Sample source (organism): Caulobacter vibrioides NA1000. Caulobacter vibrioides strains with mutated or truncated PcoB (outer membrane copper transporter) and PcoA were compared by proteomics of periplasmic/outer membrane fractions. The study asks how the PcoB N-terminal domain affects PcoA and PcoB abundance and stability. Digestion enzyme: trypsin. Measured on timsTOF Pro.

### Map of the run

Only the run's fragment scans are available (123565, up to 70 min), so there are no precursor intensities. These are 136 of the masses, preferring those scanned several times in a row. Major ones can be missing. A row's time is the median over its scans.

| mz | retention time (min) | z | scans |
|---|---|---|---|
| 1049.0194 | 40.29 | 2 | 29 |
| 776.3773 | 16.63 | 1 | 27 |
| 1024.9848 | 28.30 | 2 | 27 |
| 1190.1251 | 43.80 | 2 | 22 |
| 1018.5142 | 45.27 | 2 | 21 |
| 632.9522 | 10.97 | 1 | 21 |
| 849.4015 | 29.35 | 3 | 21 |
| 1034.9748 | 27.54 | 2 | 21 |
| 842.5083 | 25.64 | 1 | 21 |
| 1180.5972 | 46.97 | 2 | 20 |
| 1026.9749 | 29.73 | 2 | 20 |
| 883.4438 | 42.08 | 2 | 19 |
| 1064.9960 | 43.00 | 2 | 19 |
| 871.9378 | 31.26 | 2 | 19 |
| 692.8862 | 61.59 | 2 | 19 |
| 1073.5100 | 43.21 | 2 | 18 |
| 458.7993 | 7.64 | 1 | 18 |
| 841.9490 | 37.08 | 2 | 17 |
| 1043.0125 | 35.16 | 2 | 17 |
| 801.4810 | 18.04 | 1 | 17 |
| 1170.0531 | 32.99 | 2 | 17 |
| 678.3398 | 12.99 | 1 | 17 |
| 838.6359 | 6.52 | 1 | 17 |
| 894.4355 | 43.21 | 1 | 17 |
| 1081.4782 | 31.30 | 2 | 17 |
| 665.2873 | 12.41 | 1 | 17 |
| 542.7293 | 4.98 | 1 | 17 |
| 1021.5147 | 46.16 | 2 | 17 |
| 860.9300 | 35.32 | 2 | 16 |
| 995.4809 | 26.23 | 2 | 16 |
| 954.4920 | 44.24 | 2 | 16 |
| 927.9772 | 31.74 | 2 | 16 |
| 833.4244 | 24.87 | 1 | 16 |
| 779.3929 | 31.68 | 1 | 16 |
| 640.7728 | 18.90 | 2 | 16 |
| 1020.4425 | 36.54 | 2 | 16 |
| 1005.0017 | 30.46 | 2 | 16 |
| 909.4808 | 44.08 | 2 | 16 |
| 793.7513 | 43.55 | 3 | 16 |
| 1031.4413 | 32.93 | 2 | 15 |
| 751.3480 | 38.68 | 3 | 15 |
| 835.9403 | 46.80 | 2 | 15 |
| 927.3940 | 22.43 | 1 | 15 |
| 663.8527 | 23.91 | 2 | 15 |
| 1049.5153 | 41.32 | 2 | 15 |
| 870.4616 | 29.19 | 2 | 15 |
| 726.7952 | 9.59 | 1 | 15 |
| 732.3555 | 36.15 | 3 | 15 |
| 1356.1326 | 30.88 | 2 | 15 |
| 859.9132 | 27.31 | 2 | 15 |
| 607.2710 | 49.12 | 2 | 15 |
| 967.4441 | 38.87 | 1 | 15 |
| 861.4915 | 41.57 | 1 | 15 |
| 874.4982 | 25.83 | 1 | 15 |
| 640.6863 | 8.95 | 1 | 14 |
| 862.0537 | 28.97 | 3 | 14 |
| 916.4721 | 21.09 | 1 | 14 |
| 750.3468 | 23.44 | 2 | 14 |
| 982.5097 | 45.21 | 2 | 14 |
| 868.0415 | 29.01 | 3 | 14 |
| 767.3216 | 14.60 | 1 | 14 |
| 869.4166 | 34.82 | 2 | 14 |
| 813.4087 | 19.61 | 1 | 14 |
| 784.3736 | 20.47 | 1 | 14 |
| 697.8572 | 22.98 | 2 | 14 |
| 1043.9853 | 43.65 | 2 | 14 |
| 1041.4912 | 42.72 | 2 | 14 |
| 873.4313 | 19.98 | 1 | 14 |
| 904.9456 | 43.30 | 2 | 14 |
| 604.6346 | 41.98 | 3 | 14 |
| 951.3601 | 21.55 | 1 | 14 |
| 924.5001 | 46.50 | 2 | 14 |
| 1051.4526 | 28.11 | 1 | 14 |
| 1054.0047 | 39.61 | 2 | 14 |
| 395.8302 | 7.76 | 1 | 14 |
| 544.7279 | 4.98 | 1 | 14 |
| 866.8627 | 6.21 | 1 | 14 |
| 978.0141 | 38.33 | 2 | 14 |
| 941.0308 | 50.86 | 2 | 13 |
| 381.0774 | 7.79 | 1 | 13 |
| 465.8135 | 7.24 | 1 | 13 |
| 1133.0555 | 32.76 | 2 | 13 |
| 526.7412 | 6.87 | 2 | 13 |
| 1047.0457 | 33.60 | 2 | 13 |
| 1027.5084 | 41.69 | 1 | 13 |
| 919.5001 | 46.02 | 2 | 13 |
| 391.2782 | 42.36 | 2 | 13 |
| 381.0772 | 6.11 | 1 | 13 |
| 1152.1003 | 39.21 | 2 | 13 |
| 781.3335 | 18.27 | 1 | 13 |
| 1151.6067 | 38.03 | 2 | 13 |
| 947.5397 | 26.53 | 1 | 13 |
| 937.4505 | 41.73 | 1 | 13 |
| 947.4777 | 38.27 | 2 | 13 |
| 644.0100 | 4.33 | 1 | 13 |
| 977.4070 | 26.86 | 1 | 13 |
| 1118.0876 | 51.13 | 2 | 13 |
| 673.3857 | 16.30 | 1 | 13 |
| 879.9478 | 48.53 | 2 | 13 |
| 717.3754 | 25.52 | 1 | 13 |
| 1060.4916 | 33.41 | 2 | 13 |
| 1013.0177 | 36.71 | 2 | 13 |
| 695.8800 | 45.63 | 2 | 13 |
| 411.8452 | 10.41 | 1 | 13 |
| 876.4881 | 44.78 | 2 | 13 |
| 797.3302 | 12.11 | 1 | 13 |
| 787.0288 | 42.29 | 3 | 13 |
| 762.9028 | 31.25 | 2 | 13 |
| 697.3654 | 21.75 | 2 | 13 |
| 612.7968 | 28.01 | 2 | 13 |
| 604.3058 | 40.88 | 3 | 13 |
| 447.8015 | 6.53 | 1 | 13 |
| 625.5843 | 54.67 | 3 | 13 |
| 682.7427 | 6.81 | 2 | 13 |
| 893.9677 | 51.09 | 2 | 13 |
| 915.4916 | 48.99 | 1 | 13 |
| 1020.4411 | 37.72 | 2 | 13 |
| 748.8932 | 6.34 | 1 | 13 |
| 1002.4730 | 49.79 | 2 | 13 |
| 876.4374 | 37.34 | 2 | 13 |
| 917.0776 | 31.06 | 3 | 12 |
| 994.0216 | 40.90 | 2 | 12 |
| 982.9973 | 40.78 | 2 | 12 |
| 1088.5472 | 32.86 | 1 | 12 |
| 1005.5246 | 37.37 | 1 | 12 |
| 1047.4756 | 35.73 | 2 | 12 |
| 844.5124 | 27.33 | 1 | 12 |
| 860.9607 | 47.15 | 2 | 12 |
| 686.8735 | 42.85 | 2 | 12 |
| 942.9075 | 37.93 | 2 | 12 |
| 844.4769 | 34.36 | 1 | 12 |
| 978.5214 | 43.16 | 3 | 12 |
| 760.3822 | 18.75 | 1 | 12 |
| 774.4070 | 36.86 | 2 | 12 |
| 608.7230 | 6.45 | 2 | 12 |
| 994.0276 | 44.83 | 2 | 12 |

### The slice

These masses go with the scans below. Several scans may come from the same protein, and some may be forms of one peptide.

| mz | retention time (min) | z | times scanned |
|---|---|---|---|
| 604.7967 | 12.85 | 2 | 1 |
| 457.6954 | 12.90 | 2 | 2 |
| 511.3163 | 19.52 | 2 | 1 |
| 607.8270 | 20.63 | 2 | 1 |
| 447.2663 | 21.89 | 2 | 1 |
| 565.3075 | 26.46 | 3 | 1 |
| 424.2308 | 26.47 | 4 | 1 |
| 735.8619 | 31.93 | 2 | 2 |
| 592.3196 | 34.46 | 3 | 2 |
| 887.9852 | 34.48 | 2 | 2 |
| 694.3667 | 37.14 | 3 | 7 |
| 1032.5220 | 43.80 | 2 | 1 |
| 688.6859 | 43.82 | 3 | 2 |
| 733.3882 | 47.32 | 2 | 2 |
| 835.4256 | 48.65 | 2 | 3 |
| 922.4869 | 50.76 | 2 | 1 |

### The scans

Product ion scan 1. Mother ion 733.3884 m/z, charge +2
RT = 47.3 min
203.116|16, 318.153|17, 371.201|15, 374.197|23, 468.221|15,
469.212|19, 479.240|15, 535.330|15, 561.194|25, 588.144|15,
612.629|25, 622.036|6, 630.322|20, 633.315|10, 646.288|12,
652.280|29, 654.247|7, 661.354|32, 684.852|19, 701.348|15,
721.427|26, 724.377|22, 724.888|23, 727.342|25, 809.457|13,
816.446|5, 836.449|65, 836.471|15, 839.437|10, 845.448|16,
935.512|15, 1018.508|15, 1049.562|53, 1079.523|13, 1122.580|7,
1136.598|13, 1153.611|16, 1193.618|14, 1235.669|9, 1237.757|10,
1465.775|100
Matched peaks: 318.153 b(3); 535.330 y(5); 630.322 b(6); 721.427 y(7); 724.377 parent-H2O++; 724.888 parent-NH3++; 727.342 b(7)-H2O; 836.449 y(8); 935.512 y(9); 1049.562 y(10); 1235.669 y(12); 1465.775 parent
Sequence: VMSVNVDSVFLGAK (very high, 99%)
Source protein: D-xylose 1-dehydrogenase (CCNA_00246, A0A0H3C5H2)

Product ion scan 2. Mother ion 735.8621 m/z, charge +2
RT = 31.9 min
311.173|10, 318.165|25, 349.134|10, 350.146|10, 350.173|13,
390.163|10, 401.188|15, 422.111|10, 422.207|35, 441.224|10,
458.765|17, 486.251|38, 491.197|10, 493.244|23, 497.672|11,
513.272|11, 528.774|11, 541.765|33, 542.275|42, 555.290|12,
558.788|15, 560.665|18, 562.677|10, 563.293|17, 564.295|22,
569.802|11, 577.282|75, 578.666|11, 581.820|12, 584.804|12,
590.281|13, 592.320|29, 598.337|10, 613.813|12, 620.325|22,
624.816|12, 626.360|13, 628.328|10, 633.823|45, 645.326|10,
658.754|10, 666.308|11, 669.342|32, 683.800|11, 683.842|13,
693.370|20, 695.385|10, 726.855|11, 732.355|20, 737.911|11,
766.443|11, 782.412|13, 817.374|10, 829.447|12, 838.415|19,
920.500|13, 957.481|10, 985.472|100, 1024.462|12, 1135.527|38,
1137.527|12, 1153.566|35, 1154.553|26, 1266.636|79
Matched peaks: 318.165 y(3); 390.163 int(YEP); 422.207 b(4); 486.251 y(5); 493.244 b(9)++; 541.765 b(10)++; 577.282 b(11)++; 592.320 b(6); 624.816 b(12)-H2O++; 633.823 b(12)++; 669.342 b(13)++; 693.370 b(7); 726.855 parent-H2O++; 838.415 b(8)-H2O; 957.481 a(9); 985.472 b(9); 1153.566 b(11); 1266.636 b(12)
Sequence: QGHVGLTYEPALAD (very high, 99%)
Source protein: Carboxypeptidase G2 (CCNA_01677, A0A0H3C8N3)

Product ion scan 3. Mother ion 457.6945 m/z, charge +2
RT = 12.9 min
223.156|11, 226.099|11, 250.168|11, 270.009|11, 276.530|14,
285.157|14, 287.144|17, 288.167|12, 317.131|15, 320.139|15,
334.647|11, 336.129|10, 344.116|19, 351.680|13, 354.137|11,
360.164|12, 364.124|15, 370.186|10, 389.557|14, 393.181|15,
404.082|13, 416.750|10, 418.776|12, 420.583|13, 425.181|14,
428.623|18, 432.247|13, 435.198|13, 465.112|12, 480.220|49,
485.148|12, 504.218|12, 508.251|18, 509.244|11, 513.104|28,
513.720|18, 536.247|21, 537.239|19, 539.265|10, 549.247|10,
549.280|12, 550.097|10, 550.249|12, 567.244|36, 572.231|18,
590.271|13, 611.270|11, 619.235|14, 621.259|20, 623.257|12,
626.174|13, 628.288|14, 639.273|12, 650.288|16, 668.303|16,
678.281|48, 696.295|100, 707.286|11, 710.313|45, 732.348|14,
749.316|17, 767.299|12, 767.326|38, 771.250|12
Matched peaks: 425.181 int(HSEA); 480.220 b(5); 549.247 b(6)-H2O; 572.231 y(5); 668.303 a(7); 678.281 b(7)-H2O; 696.295 b(7); 749.316 b(8)-H2O; 767.326 b(8)
Sequence: GGDIHSEAE (very high, 99%)
Source protein: Carboxypeptidase G2 (CCNA_01677, A0A0H3C8N3)

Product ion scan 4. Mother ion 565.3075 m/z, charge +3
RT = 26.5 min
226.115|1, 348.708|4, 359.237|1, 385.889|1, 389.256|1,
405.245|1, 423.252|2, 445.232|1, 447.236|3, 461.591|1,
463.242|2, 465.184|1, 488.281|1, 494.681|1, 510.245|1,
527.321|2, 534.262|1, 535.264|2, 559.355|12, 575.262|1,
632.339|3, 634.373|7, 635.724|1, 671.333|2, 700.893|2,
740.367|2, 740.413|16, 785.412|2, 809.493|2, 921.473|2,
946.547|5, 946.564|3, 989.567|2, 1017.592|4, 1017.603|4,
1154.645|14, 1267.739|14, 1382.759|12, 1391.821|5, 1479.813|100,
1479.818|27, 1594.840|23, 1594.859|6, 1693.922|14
Matched peaks: 348.708 y(6)++; 389.256 y(3); 445.232 int(HLHG); 461.591 y(12)+++; 534.262 int(PDLHA); 559.355 y(5); 634.373 y(11)++; 740.413 y(13)++; 809.493 y(7); 946.564 y(8); 1017.592 y(9); 1154.645 y(10); 1267.739 y(11); 1382.759 y(12); 1479.818 y(13); 1594.840 y(14)
Sequence: VDPDLHAHLHGLITR (very high, 99%)
Source protein: Carboxypeptidase G2 (CCNA_01677, A0A0H3C8N3)

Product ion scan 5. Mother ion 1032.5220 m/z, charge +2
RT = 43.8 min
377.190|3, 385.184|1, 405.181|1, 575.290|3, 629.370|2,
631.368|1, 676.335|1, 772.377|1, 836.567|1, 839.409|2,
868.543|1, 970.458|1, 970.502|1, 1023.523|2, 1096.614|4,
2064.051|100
Matched peaks: 377.190 a(4); 405.181 b(4); 575.290 b(6); 629.370 y(7); 676.335 b(7); 839.409 b(8); 1023.523 parent-H2O++; 1096.614 y(12); 2064.051 parent
Sequence: (-17.03)-QGHVGLTYEPALADGALAAAR (high, 90%)
Source protein: Carboxypeptidase G2 (CCNA_01677, A0A0H3C8N3)

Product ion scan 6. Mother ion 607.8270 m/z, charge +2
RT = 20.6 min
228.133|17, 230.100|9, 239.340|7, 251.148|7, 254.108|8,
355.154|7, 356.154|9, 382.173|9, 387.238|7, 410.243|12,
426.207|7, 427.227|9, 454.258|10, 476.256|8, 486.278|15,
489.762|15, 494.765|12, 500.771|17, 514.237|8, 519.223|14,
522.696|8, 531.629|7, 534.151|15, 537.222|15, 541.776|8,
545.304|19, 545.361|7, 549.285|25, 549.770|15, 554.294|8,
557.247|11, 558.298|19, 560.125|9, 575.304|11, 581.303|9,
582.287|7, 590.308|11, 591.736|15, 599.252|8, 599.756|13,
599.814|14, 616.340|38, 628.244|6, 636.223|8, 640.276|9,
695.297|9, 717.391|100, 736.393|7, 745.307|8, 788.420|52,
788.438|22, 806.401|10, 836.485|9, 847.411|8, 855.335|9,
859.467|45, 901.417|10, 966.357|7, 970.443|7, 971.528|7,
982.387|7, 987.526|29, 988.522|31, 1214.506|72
Matched peaks: 228.133 b(2); 427.227 b(4); 545.304 y(5); 549.285 y(11)-H2O++; 549.770 y(11)-NH3++; 558.298 y(11)++; 581.303 b(6)-H2O; 582.287 b(6)-NH3; 616.340 y(6); 717.391 y(7); 788.420 y(8); 859.467 y(9); 987.526 y(10); 988.522 y(10) M+1
Sequence: VQQAATAADLAR (very high, 99%)
Source protein: Uncharacterized protein (CCNA_00636, A0A0H3C692)

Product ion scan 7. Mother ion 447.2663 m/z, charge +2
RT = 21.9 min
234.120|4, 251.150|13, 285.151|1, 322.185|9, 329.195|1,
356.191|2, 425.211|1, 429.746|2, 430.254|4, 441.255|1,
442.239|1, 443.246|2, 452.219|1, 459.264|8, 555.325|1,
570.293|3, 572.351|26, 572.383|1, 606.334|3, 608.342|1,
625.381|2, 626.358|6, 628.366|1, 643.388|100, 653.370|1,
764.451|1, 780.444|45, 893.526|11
Matched peaks: 251.150 b(2); 322.185 b(3); 356.191 int(ALNG); 441.255 y(4)-H2O; 442.239 y(4)-NH3; 459.264 y(4); 555.325 y(5)-NH3; 572.351 y(5); 606.334 b(6); 626.358 y(6)-NH3; 643.388 y(6); 780.444 y(7); 893.526 parent
Sequence: LHALNGLR (very high, 99%)
Source protein: Carboxypeptidase G2 (CCNA_01677, A0A0H3C8N3)

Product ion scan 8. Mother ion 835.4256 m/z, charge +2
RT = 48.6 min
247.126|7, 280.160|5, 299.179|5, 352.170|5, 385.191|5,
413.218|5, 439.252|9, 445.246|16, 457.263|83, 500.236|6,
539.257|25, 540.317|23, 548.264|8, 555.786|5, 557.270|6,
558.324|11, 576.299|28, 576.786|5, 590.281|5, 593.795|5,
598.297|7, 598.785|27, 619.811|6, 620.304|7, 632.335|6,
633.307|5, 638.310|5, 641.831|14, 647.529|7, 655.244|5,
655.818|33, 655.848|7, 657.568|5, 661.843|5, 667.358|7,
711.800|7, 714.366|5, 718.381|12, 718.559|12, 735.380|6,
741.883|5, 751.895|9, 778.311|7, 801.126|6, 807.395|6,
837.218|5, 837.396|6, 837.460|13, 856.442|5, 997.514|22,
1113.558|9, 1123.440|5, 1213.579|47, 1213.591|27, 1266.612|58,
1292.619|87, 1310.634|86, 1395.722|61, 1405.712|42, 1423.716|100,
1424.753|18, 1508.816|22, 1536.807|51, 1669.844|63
Matched peaks: 247.126 y(2); 439.252 y(4)-H2O; 457.263 y(4); 539.257 b(5); 548.264 b(10)-NH3++; 558.324 y(5); 598.297 b(11)-H2O++; 598.785 b(11)-NH3++; 655.818 b(12)++; 997.514 b(9); 1213.579 b(11); 1292.619 b(12)-H2O; 1310.634 b(12); 1395.722 a(13); 1405.712 b(13)-H2O; 1423.716 b(13); 1508.816 a(14); 1536.807 b(14); 1669.844 parent
Sequence: SNSIHPTFIDTPILD (very high, 99%)
Source protein: D-xylose 1-dehydrogenase (CCNA_00246, A0A0H3C5H2)

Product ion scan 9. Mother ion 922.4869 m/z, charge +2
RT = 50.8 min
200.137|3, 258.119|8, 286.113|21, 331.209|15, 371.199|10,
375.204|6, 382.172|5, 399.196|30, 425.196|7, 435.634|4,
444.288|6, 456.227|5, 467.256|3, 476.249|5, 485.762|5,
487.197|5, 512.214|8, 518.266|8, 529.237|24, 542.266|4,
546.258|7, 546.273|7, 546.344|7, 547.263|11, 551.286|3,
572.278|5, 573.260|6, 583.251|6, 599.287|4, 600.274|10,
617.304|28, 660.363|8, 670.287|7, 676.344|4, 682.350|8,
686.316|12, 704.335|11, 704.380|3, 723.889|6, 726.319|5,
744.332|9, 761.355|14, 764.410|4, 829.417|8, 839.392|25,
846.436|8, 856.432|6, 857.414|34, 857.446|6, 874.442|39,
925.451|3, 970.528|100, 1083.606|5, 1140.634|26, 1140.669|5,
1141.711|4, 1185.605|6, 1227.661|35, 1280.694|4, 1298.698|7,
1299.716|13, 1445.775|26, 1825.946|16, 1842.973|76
Matched peaks: 258.119 a(3); 286.113 b(3); 331.209 y(3); 375.204 int(NLF); 382.172 b(4)-NH3; 399.196 b(4); 444.288 y(4); 485.762 y(9)++; 529.237 b(5)-NH3; 546.273 b(5); 599.287 b(6)-H2O; 600.274 b(6)-NH3; 617.304 b(6); 660.363 y(6); 676.344 a(7); 686.316 b(7)-H2O; 704.335 b(7); 744.332 b(8)-NH3; 761.355 b(8); 856.432 b(9)-H2O; 857.414 b(9)-NH3; 874.442 b(9); 970.528 y(9); 1083.606 y(10); 1140.634 y(11); 1227.661 y(12); 1280.694 y(13)-H2O; 1298.698 y(13); 1445.775 y(14)
Sequence: GNNLFASGLPNVDTLGVR (very high, 99%)
Source protein: Carboxypeptidase G2 (CCNA_01677, A0A0H3C8N3)

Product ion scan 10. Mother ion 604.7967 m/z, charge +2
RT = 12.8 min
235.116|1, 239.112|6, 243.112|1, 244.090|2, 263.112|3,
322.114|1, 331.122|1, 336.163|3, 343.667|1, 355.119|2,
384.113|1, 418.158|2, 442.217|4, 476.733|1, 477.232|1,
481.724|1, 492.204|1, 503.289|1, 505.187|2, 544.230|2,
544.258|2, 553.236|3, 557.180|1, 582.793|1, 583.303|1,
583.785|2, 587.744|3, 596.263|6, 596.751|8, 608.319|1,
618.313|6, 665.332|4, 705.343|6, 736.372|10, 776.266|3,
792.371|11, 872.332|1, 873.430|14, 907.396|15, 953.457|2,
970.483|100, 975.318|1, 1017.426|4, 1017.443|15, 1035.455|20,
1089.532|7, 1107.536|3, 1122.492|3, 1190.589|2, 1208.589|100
Matched peaks: 235.116 int(HP); 239.112 b(2); 336.163 b(3); 477.232 y(9)-NH3++; 544.258 b(5); 608.319 y(5); 665.332 y(6); 736.372 y(7); 873.430 y(8); 953.457 y(9)-NH3; 970.483 y(9); 1017.443 b(10)-NH3; 1107.536 y(10); 1208.589 parent
Sequence: THPHAGNVGYR (very high, 99%)
Source protein: Carboxypeptidase G2 (CCNA_01677, A0A0H3C8N3)

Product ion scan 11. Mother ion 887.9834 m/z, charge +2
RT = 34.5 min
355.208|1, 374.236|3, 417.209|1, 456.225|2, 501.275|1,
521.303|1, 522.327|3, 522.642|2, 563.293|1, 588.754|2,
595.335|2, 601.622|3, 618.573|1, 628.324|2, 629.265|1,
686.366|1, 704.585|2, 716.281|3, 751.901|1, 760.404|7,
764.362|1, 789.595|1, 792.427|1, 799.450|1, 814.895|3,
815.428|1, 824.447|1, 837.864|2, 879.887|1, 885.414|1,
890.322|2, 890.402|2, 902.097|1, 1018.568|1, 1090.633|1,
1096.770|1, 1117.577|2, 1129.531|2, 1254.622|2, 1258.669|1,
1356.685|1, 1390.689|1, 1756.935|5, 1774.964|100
Matched peaks: 374.236 y(4); 501.275 b(5); 521.303 y(5); 686.366 b(7); 815.428 y(15)-NH3++; 1018.568 y(9); 1254.622 b(12)
Sequence: GAKPFNAAQQQLFGAVK (high, 90%)
Source protein: Carboxypeptidase G2 (CCNA_01677, A0A0H3C8N3)

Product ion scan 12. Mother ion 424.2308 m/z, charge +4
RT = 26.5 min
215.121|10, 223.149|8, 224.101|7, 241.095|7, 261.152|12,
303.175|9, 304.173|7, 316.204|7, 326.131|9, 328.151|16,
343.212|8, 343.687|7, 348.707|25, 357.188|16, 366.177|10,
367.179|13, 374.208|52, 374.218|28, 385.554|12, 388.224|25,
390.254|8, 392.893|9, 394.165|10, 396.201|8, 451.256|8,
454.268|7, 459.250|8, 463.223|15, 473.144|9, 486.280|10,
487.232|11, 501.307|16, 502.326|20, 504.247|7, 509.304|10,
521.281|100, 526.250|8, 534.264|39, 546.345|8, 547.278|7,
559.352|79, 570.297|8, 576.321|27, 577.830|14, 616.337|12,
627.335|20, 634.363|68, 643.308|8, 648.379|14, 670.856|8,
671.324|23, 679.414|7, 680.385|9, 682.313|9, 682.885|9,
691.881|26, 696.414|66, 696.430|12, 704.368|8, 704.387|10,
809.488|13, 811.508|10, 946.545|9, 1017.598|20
The same neutral mass as scan 4, in a different charge state and at about the same time. Recurring here: scan 4's y(5), y(6)++, y(7), y(8), y(9) and y(11)++.
Matched peaks: 348.707 y(6)++; 366.177 int(DLH); 385.554 y(10)+++; 502.326 y(4); 509.304 y(9)++; 534.264 int(PDLHA); 559.352 y(5); 577.830 y(10)++; 634.363 y(11)++; 671.324 int(PDLHAH); 682.885 y(12)-H2O++; 691.881 y(12)++; 696.414 y(6); 809.488 y(7); 946.545 y(8); 1017.598 y(9)
Sequence: VDPDLHAHLHGLITR (very high, 99%)
Source protein: Carboxypeptidase G2 (CCNA_01677, A0A0H3C8N3)

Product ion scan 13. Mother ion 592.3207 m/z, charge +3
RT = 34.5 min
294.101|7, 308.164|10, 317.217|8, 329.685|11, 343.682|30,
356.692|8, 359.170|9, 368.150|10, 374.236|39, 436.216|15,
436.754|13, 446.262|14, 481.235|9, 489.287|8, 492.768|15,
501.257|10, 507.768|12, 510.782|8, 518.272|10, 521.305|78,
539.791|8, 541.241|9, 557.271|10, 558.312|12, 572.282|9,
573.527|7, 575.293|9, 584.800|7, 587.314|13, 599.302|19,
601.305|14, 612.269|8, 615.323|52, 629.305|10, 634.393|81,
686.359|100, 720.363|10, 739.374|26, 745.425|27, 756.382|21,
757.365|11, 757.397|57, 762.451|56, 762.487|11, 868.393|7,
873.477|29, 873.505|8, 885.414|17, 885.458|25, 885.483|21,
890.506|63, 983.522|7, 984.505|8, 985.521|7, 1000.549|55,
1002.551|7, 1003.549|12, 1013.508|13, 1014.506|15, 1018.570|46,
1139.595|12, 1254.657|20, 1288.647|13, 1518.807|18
The same neutral mass as scan 11, at another charge and at about the same time. Recurring here: that scan's b(7), y(4), y(5) and y(9).
Matched peaks: 308.164 b(6)++; 317.217 y(3); 343.682 b(7)++; 359.170 int(PFN); 374.236 y(4); 521.305 y(5); 615.323 b(6); 629.305 int(PFNAAQ); 634.393 y(6); 686.359 b(7); 739.374 b(8)-H2O; 745.425 y(7)-NH3; 756.382 b(15)-H2O++; 757.397 b(8); 762.451 y(7); 873.477 y(8)-NH3; 885.458 b(9); 890.506 y(8); 985.521 a(10); 1013.508 b(10); 1014.506 b(10) M+1; 1018.570 y(9); 1254.657 b(12); 1518.807 y(14)
Sequence: GAKPFNAAQQQLFGAVK (very high, 99%)
Source protein: Carboxypeptidase G2 (CCNA_01677, A0A0H3C8N3)

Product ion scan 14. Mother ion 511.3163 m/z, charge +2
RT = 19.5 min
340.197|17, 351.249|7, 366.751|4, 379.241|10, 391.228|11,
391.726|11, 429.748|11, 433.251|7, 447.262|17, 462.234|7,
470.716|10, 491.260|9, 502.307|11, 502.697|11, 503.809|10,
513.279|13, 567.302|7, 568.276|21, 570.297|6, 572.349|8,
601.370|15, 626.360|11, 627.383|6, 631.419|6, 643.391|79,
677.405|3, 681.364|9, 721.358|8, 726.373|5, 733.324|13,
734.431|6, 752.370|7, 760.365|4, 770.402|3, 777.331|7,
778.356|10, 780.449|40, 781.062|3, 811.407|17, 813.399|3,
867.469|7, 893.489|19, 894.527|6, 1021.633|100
Against scan 7, this peptide measures about 128.10 Da heavier. The peaks in common include that scan's y(5), y(6) and y(7). Shifted by that mass: scan 7's b(2) to 379.241 (b(3) here), b(6) to 734.431 (b(7) here).
Matched peaks: 351.249 a(3); 379.241 b(3); 433.251 b(4)-NH3; 447.262 y(8)++; 502.307 parent-H2O++; 572.349 y(5); 626.360 y(6)-NH3; 643.391 y(6); 677.405 b(6); 734.431 b(7); 780.449 y(7)
Sequence: KLHALNGLR (very high, 99%)
Source protein: Carboxypeptidase G2 (CCNA_01677, A0A0H3C8N3)

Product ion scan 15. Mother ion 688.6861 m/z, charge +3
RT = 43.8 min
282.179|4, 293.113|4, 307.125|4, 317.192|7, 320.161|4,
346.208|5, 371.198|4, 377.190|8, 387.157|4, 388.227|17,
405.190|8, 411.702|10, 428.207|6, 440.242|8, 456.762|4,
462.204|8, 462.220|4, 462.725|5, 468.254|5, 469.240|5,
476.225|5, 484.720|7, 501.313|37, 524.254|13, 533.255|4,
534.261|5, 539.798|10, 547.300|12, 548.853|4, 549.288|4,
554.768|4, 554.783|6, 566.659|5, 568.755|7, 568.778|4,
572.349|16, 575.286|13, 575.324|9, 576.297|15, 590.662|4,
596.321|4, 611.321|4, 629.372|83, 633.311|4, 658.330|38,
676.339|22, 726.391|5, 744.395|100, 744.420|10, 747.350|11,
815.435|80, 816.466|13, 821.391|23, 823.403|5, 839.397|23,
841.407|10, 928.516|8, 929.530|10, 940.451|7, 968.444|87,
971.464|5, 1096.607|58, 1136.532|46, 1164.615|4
The same neutral mass as scan 5, at another charge and at about the same time. Recurring here: scan 5's b(4), b(6), b(7), b(8), y(7) and y(12).
Matched peaks: 282.179 int(PAL); 293.113 int(YE); 317.192 y(3); 371.198 y(4)-NH3; 377.190 a(4); 388.227 y(4); 405.190 b(4); 462.204 b(5); 484.720 b(9)++; 501.313 y(5); 524.254 b(10)-H2O++; 533.255 b(10)++; 539.798 y(12)-H2O++; 547.300 a(6); 568.778 b(11)++; 572.349 y(6); 575.286 b(6); 629.372 y(7); 658.330 b(7)-H2O; 676.339 b(7); 726.391 y(8)-H2O; 744.395 y(8); 815.435 y(9); 821.391 b(8)-H2O; 839.397 b(8); 928.516 y(10); 940.451 a(9); 968.444 b(9); 1096.607 y(12); 1136.532 b(11)
Sequence: (-17.03)-QGHVGLTYEPALADGALAAAR (very high, 99%)
Source protein: Carboxypeptidase G2 (CCNA_01677, A0A0H3C8N3)

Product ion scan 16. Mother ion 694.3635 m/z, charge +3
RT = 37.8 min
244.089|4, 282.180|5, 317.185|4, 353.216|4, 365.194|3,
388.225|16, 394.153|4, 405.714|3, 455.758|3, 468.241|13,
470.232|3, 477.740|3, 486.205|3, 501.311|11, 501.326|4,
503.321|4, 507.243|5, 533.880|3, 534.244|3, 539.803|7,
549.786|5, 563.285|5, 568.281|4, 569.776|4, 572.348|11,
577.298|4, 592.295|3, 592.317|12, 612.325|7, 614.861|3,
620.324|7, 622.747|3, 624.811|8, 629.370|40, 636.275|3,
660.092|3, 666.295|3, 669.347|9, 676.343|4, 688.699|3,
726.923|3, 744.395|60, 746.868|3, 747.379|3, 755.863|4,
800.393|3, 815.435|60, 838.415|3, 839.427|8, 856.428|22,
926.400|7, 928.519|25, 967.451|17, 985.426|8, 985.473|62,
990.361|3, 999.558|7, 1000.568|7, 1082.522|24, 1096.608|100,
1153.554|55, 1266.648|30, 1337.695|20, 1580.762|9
Against scan 15, the neutral mass is about 17.03 Da heavier. The peaks in common include that scan's y(4), y(5), y(6), y(7), y(8), y(9), y(10) and y(12). Shifted by that mass: scan 15's b(6) to 592.317, b(8) to 856.428, b(9) to 985.473, b(11) to 1153.554.
Matched peaks: 282.180 int(PAL); 353.216 int(PALA); 388.225 y(4); 455.758 y(10)-H2O++; 468.241 int(PALAD); 501.311 y(5); 507.243 int(LTYE); 539.803 y(12)-H2O++; 568.281 b(11)-H2O++; 572.348 y(6); 592.317 b(6); 624.811 b(12)-H2O++; 629.370 y(7); 669.347 b(13)++; 676.343 b(7)-NH3; 744.395 y(8); 815.435 y(9); 838.415 b(8)-H2O; 856.428 b(8); 928.519 y(10); 967.451 b(9)-H2O; 985.473 b(9); 999.558 y(11); 1000.568 y(11) M+1; 1082.522 b(10); 1096.608 y(12); 1153.554 b(11); 1266.648 b(12); 1337.695 b(13); 1580.762 b(16)
Sequence: QGHVGLTYEPALADGALAAAR (very high, 99%)
Source protein: Carboxypeptidase G2 (CCNA_01677, A0A0H3C8N3)

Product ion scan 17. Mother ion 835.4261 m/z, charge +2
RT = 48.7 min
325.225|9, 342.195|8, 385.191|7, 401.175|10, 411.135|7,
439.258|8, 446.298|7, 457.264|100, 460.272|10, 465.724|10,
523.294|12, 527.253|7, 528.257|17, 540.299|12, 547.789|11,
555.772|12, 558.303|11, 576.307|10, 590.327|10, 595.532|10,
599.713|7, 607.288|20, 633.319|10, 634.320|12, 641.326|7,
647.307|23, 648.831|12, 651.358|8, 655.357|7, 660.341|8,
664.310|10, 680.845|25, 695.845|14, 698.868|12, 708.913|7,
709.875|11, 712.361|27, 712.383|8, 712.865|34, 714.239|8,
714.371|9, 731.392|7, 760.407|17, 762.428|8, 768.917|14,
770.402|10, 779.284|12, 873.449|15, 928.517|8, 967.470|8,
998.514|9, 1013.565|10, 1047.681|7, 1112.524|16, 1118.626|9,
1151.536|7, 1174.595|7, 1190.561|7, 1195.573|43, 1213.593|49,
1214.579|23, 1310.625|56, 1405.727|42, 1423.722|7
Matched peaks: 439.258 y(4)-H2O; 457.264 y(4); 540.299 y(5)-H2O; 558.303 y(5); 607.288 b(11)++; 647.307 b(12)-NH3++; 712.361 b(13)++; 712.865 b(13)++ M+1; 760.407 b(14)-NH3++; 768.917 b(14)++; 1112.524 b(10); 1195.573 b(11)-H2O; 1213.593 b(11); 1310.625 b(12); 1405.727 b(13)-H2O; 1423.722 b(13)
Sequence: SNSIHPTFIDTPILD (very low, 35%); else another sequence or form (moderate, 65%)
Source protein: D-xylose 1-dehydrogenase (CCNA_00246, A0A0H3C5H2), if the peptide is right

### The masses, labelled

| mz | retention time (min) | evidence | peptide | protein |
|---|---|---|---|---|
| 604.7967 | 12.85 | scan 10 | THPHAGNVGYR | Carboxypeptidase G2 (A0A0H3C8N3) |
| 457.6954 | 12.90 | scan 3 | GGDIHSEAE | Carboxypeptidase G2 (A0A0H3C8N3) |
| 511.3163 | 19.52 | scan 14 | KLHALNGLR | Carboxypeptidase G2 (A0A0H3C8N3) |
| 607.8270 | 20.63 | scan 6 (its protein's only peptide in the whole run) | VQQAATAADLAR | Uncharacterized protein (A0A0H3C692) (rests on one peptide) |
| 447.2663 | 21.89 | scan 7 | LHALNGLR | Carboxypeptidase G2 (A0A0H3C8N3) |
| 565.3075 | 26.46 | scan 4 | VDPDLHAHLHGLITR | Carboxypeptidase G2 (A0A0H3C8N3) |
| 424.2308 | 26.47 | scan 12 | VDPDLHAHLHGLITR | Carboxypeptidase G2 (A0A0H3C8N3) |
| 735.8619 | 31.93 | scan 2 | QGHVGLTYEPALAD | Carboxypeptidase G2 (A0A0H3C8N3) |
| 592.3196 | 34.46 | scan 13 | GAKPFNAAQQQLFGAVK | Carboxypeptidase G2 (A0A0H3C8N3) |
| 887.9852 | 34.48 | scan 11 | GAKPFNAAQQQLFGAVK | Carboxypeptidase G2 (A0A0H3C8N3) |
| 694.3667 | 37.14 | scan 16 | QGHVGLTYEPALADGALAAAR | Carboxypeptidase G2 (A0A0H3C8N3) |
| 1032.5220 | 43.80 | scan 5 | (-17.03)-QGHVGLTYEPALADGALAAAR | Carboxypeptidase G2 (A0A0H3C8N3) |
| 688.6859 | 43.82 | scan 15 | (-17.03)-QGHVGLTYEPALADGALAAAR | Carboxypeptidase G2 (A0A0H3C8N3) |
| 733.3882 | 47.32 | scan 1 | VMSVNVDSVFLGAK | D-xylose 1-dehydrogenase (A0A0H3C5H2) |
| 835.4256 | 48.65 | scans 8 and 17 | SNSIHPTFIDTPILD | D-xylose 1-dehydrogenase (A0A0H3C5H2) |
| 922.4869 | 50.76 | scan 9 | GNNLFASGLPNVDTLGVR | Carboxypeptidase G2 (A0A0H3C8N3) |

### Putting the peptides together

- Scans 1 and 8: 2 peptides of D-xylose 1-dehydrogenase (CCNA_00246, A0A0H3C5H2). These scans cover residues 116-129 and 188-202 of its 261 residues. Scan 17 may belong here too.
- Scans 2, 3, 4, 5, 7, 9, 10, 11, 12, 13, 14, 15 and 16: 9 peptides of Carboxypeptidase G2 (CCNA_01677, A0A0H3C8N3). These scans cover residues 148-158, 182-202, 239-247, 298-329 and 350-376 of its 414 residues.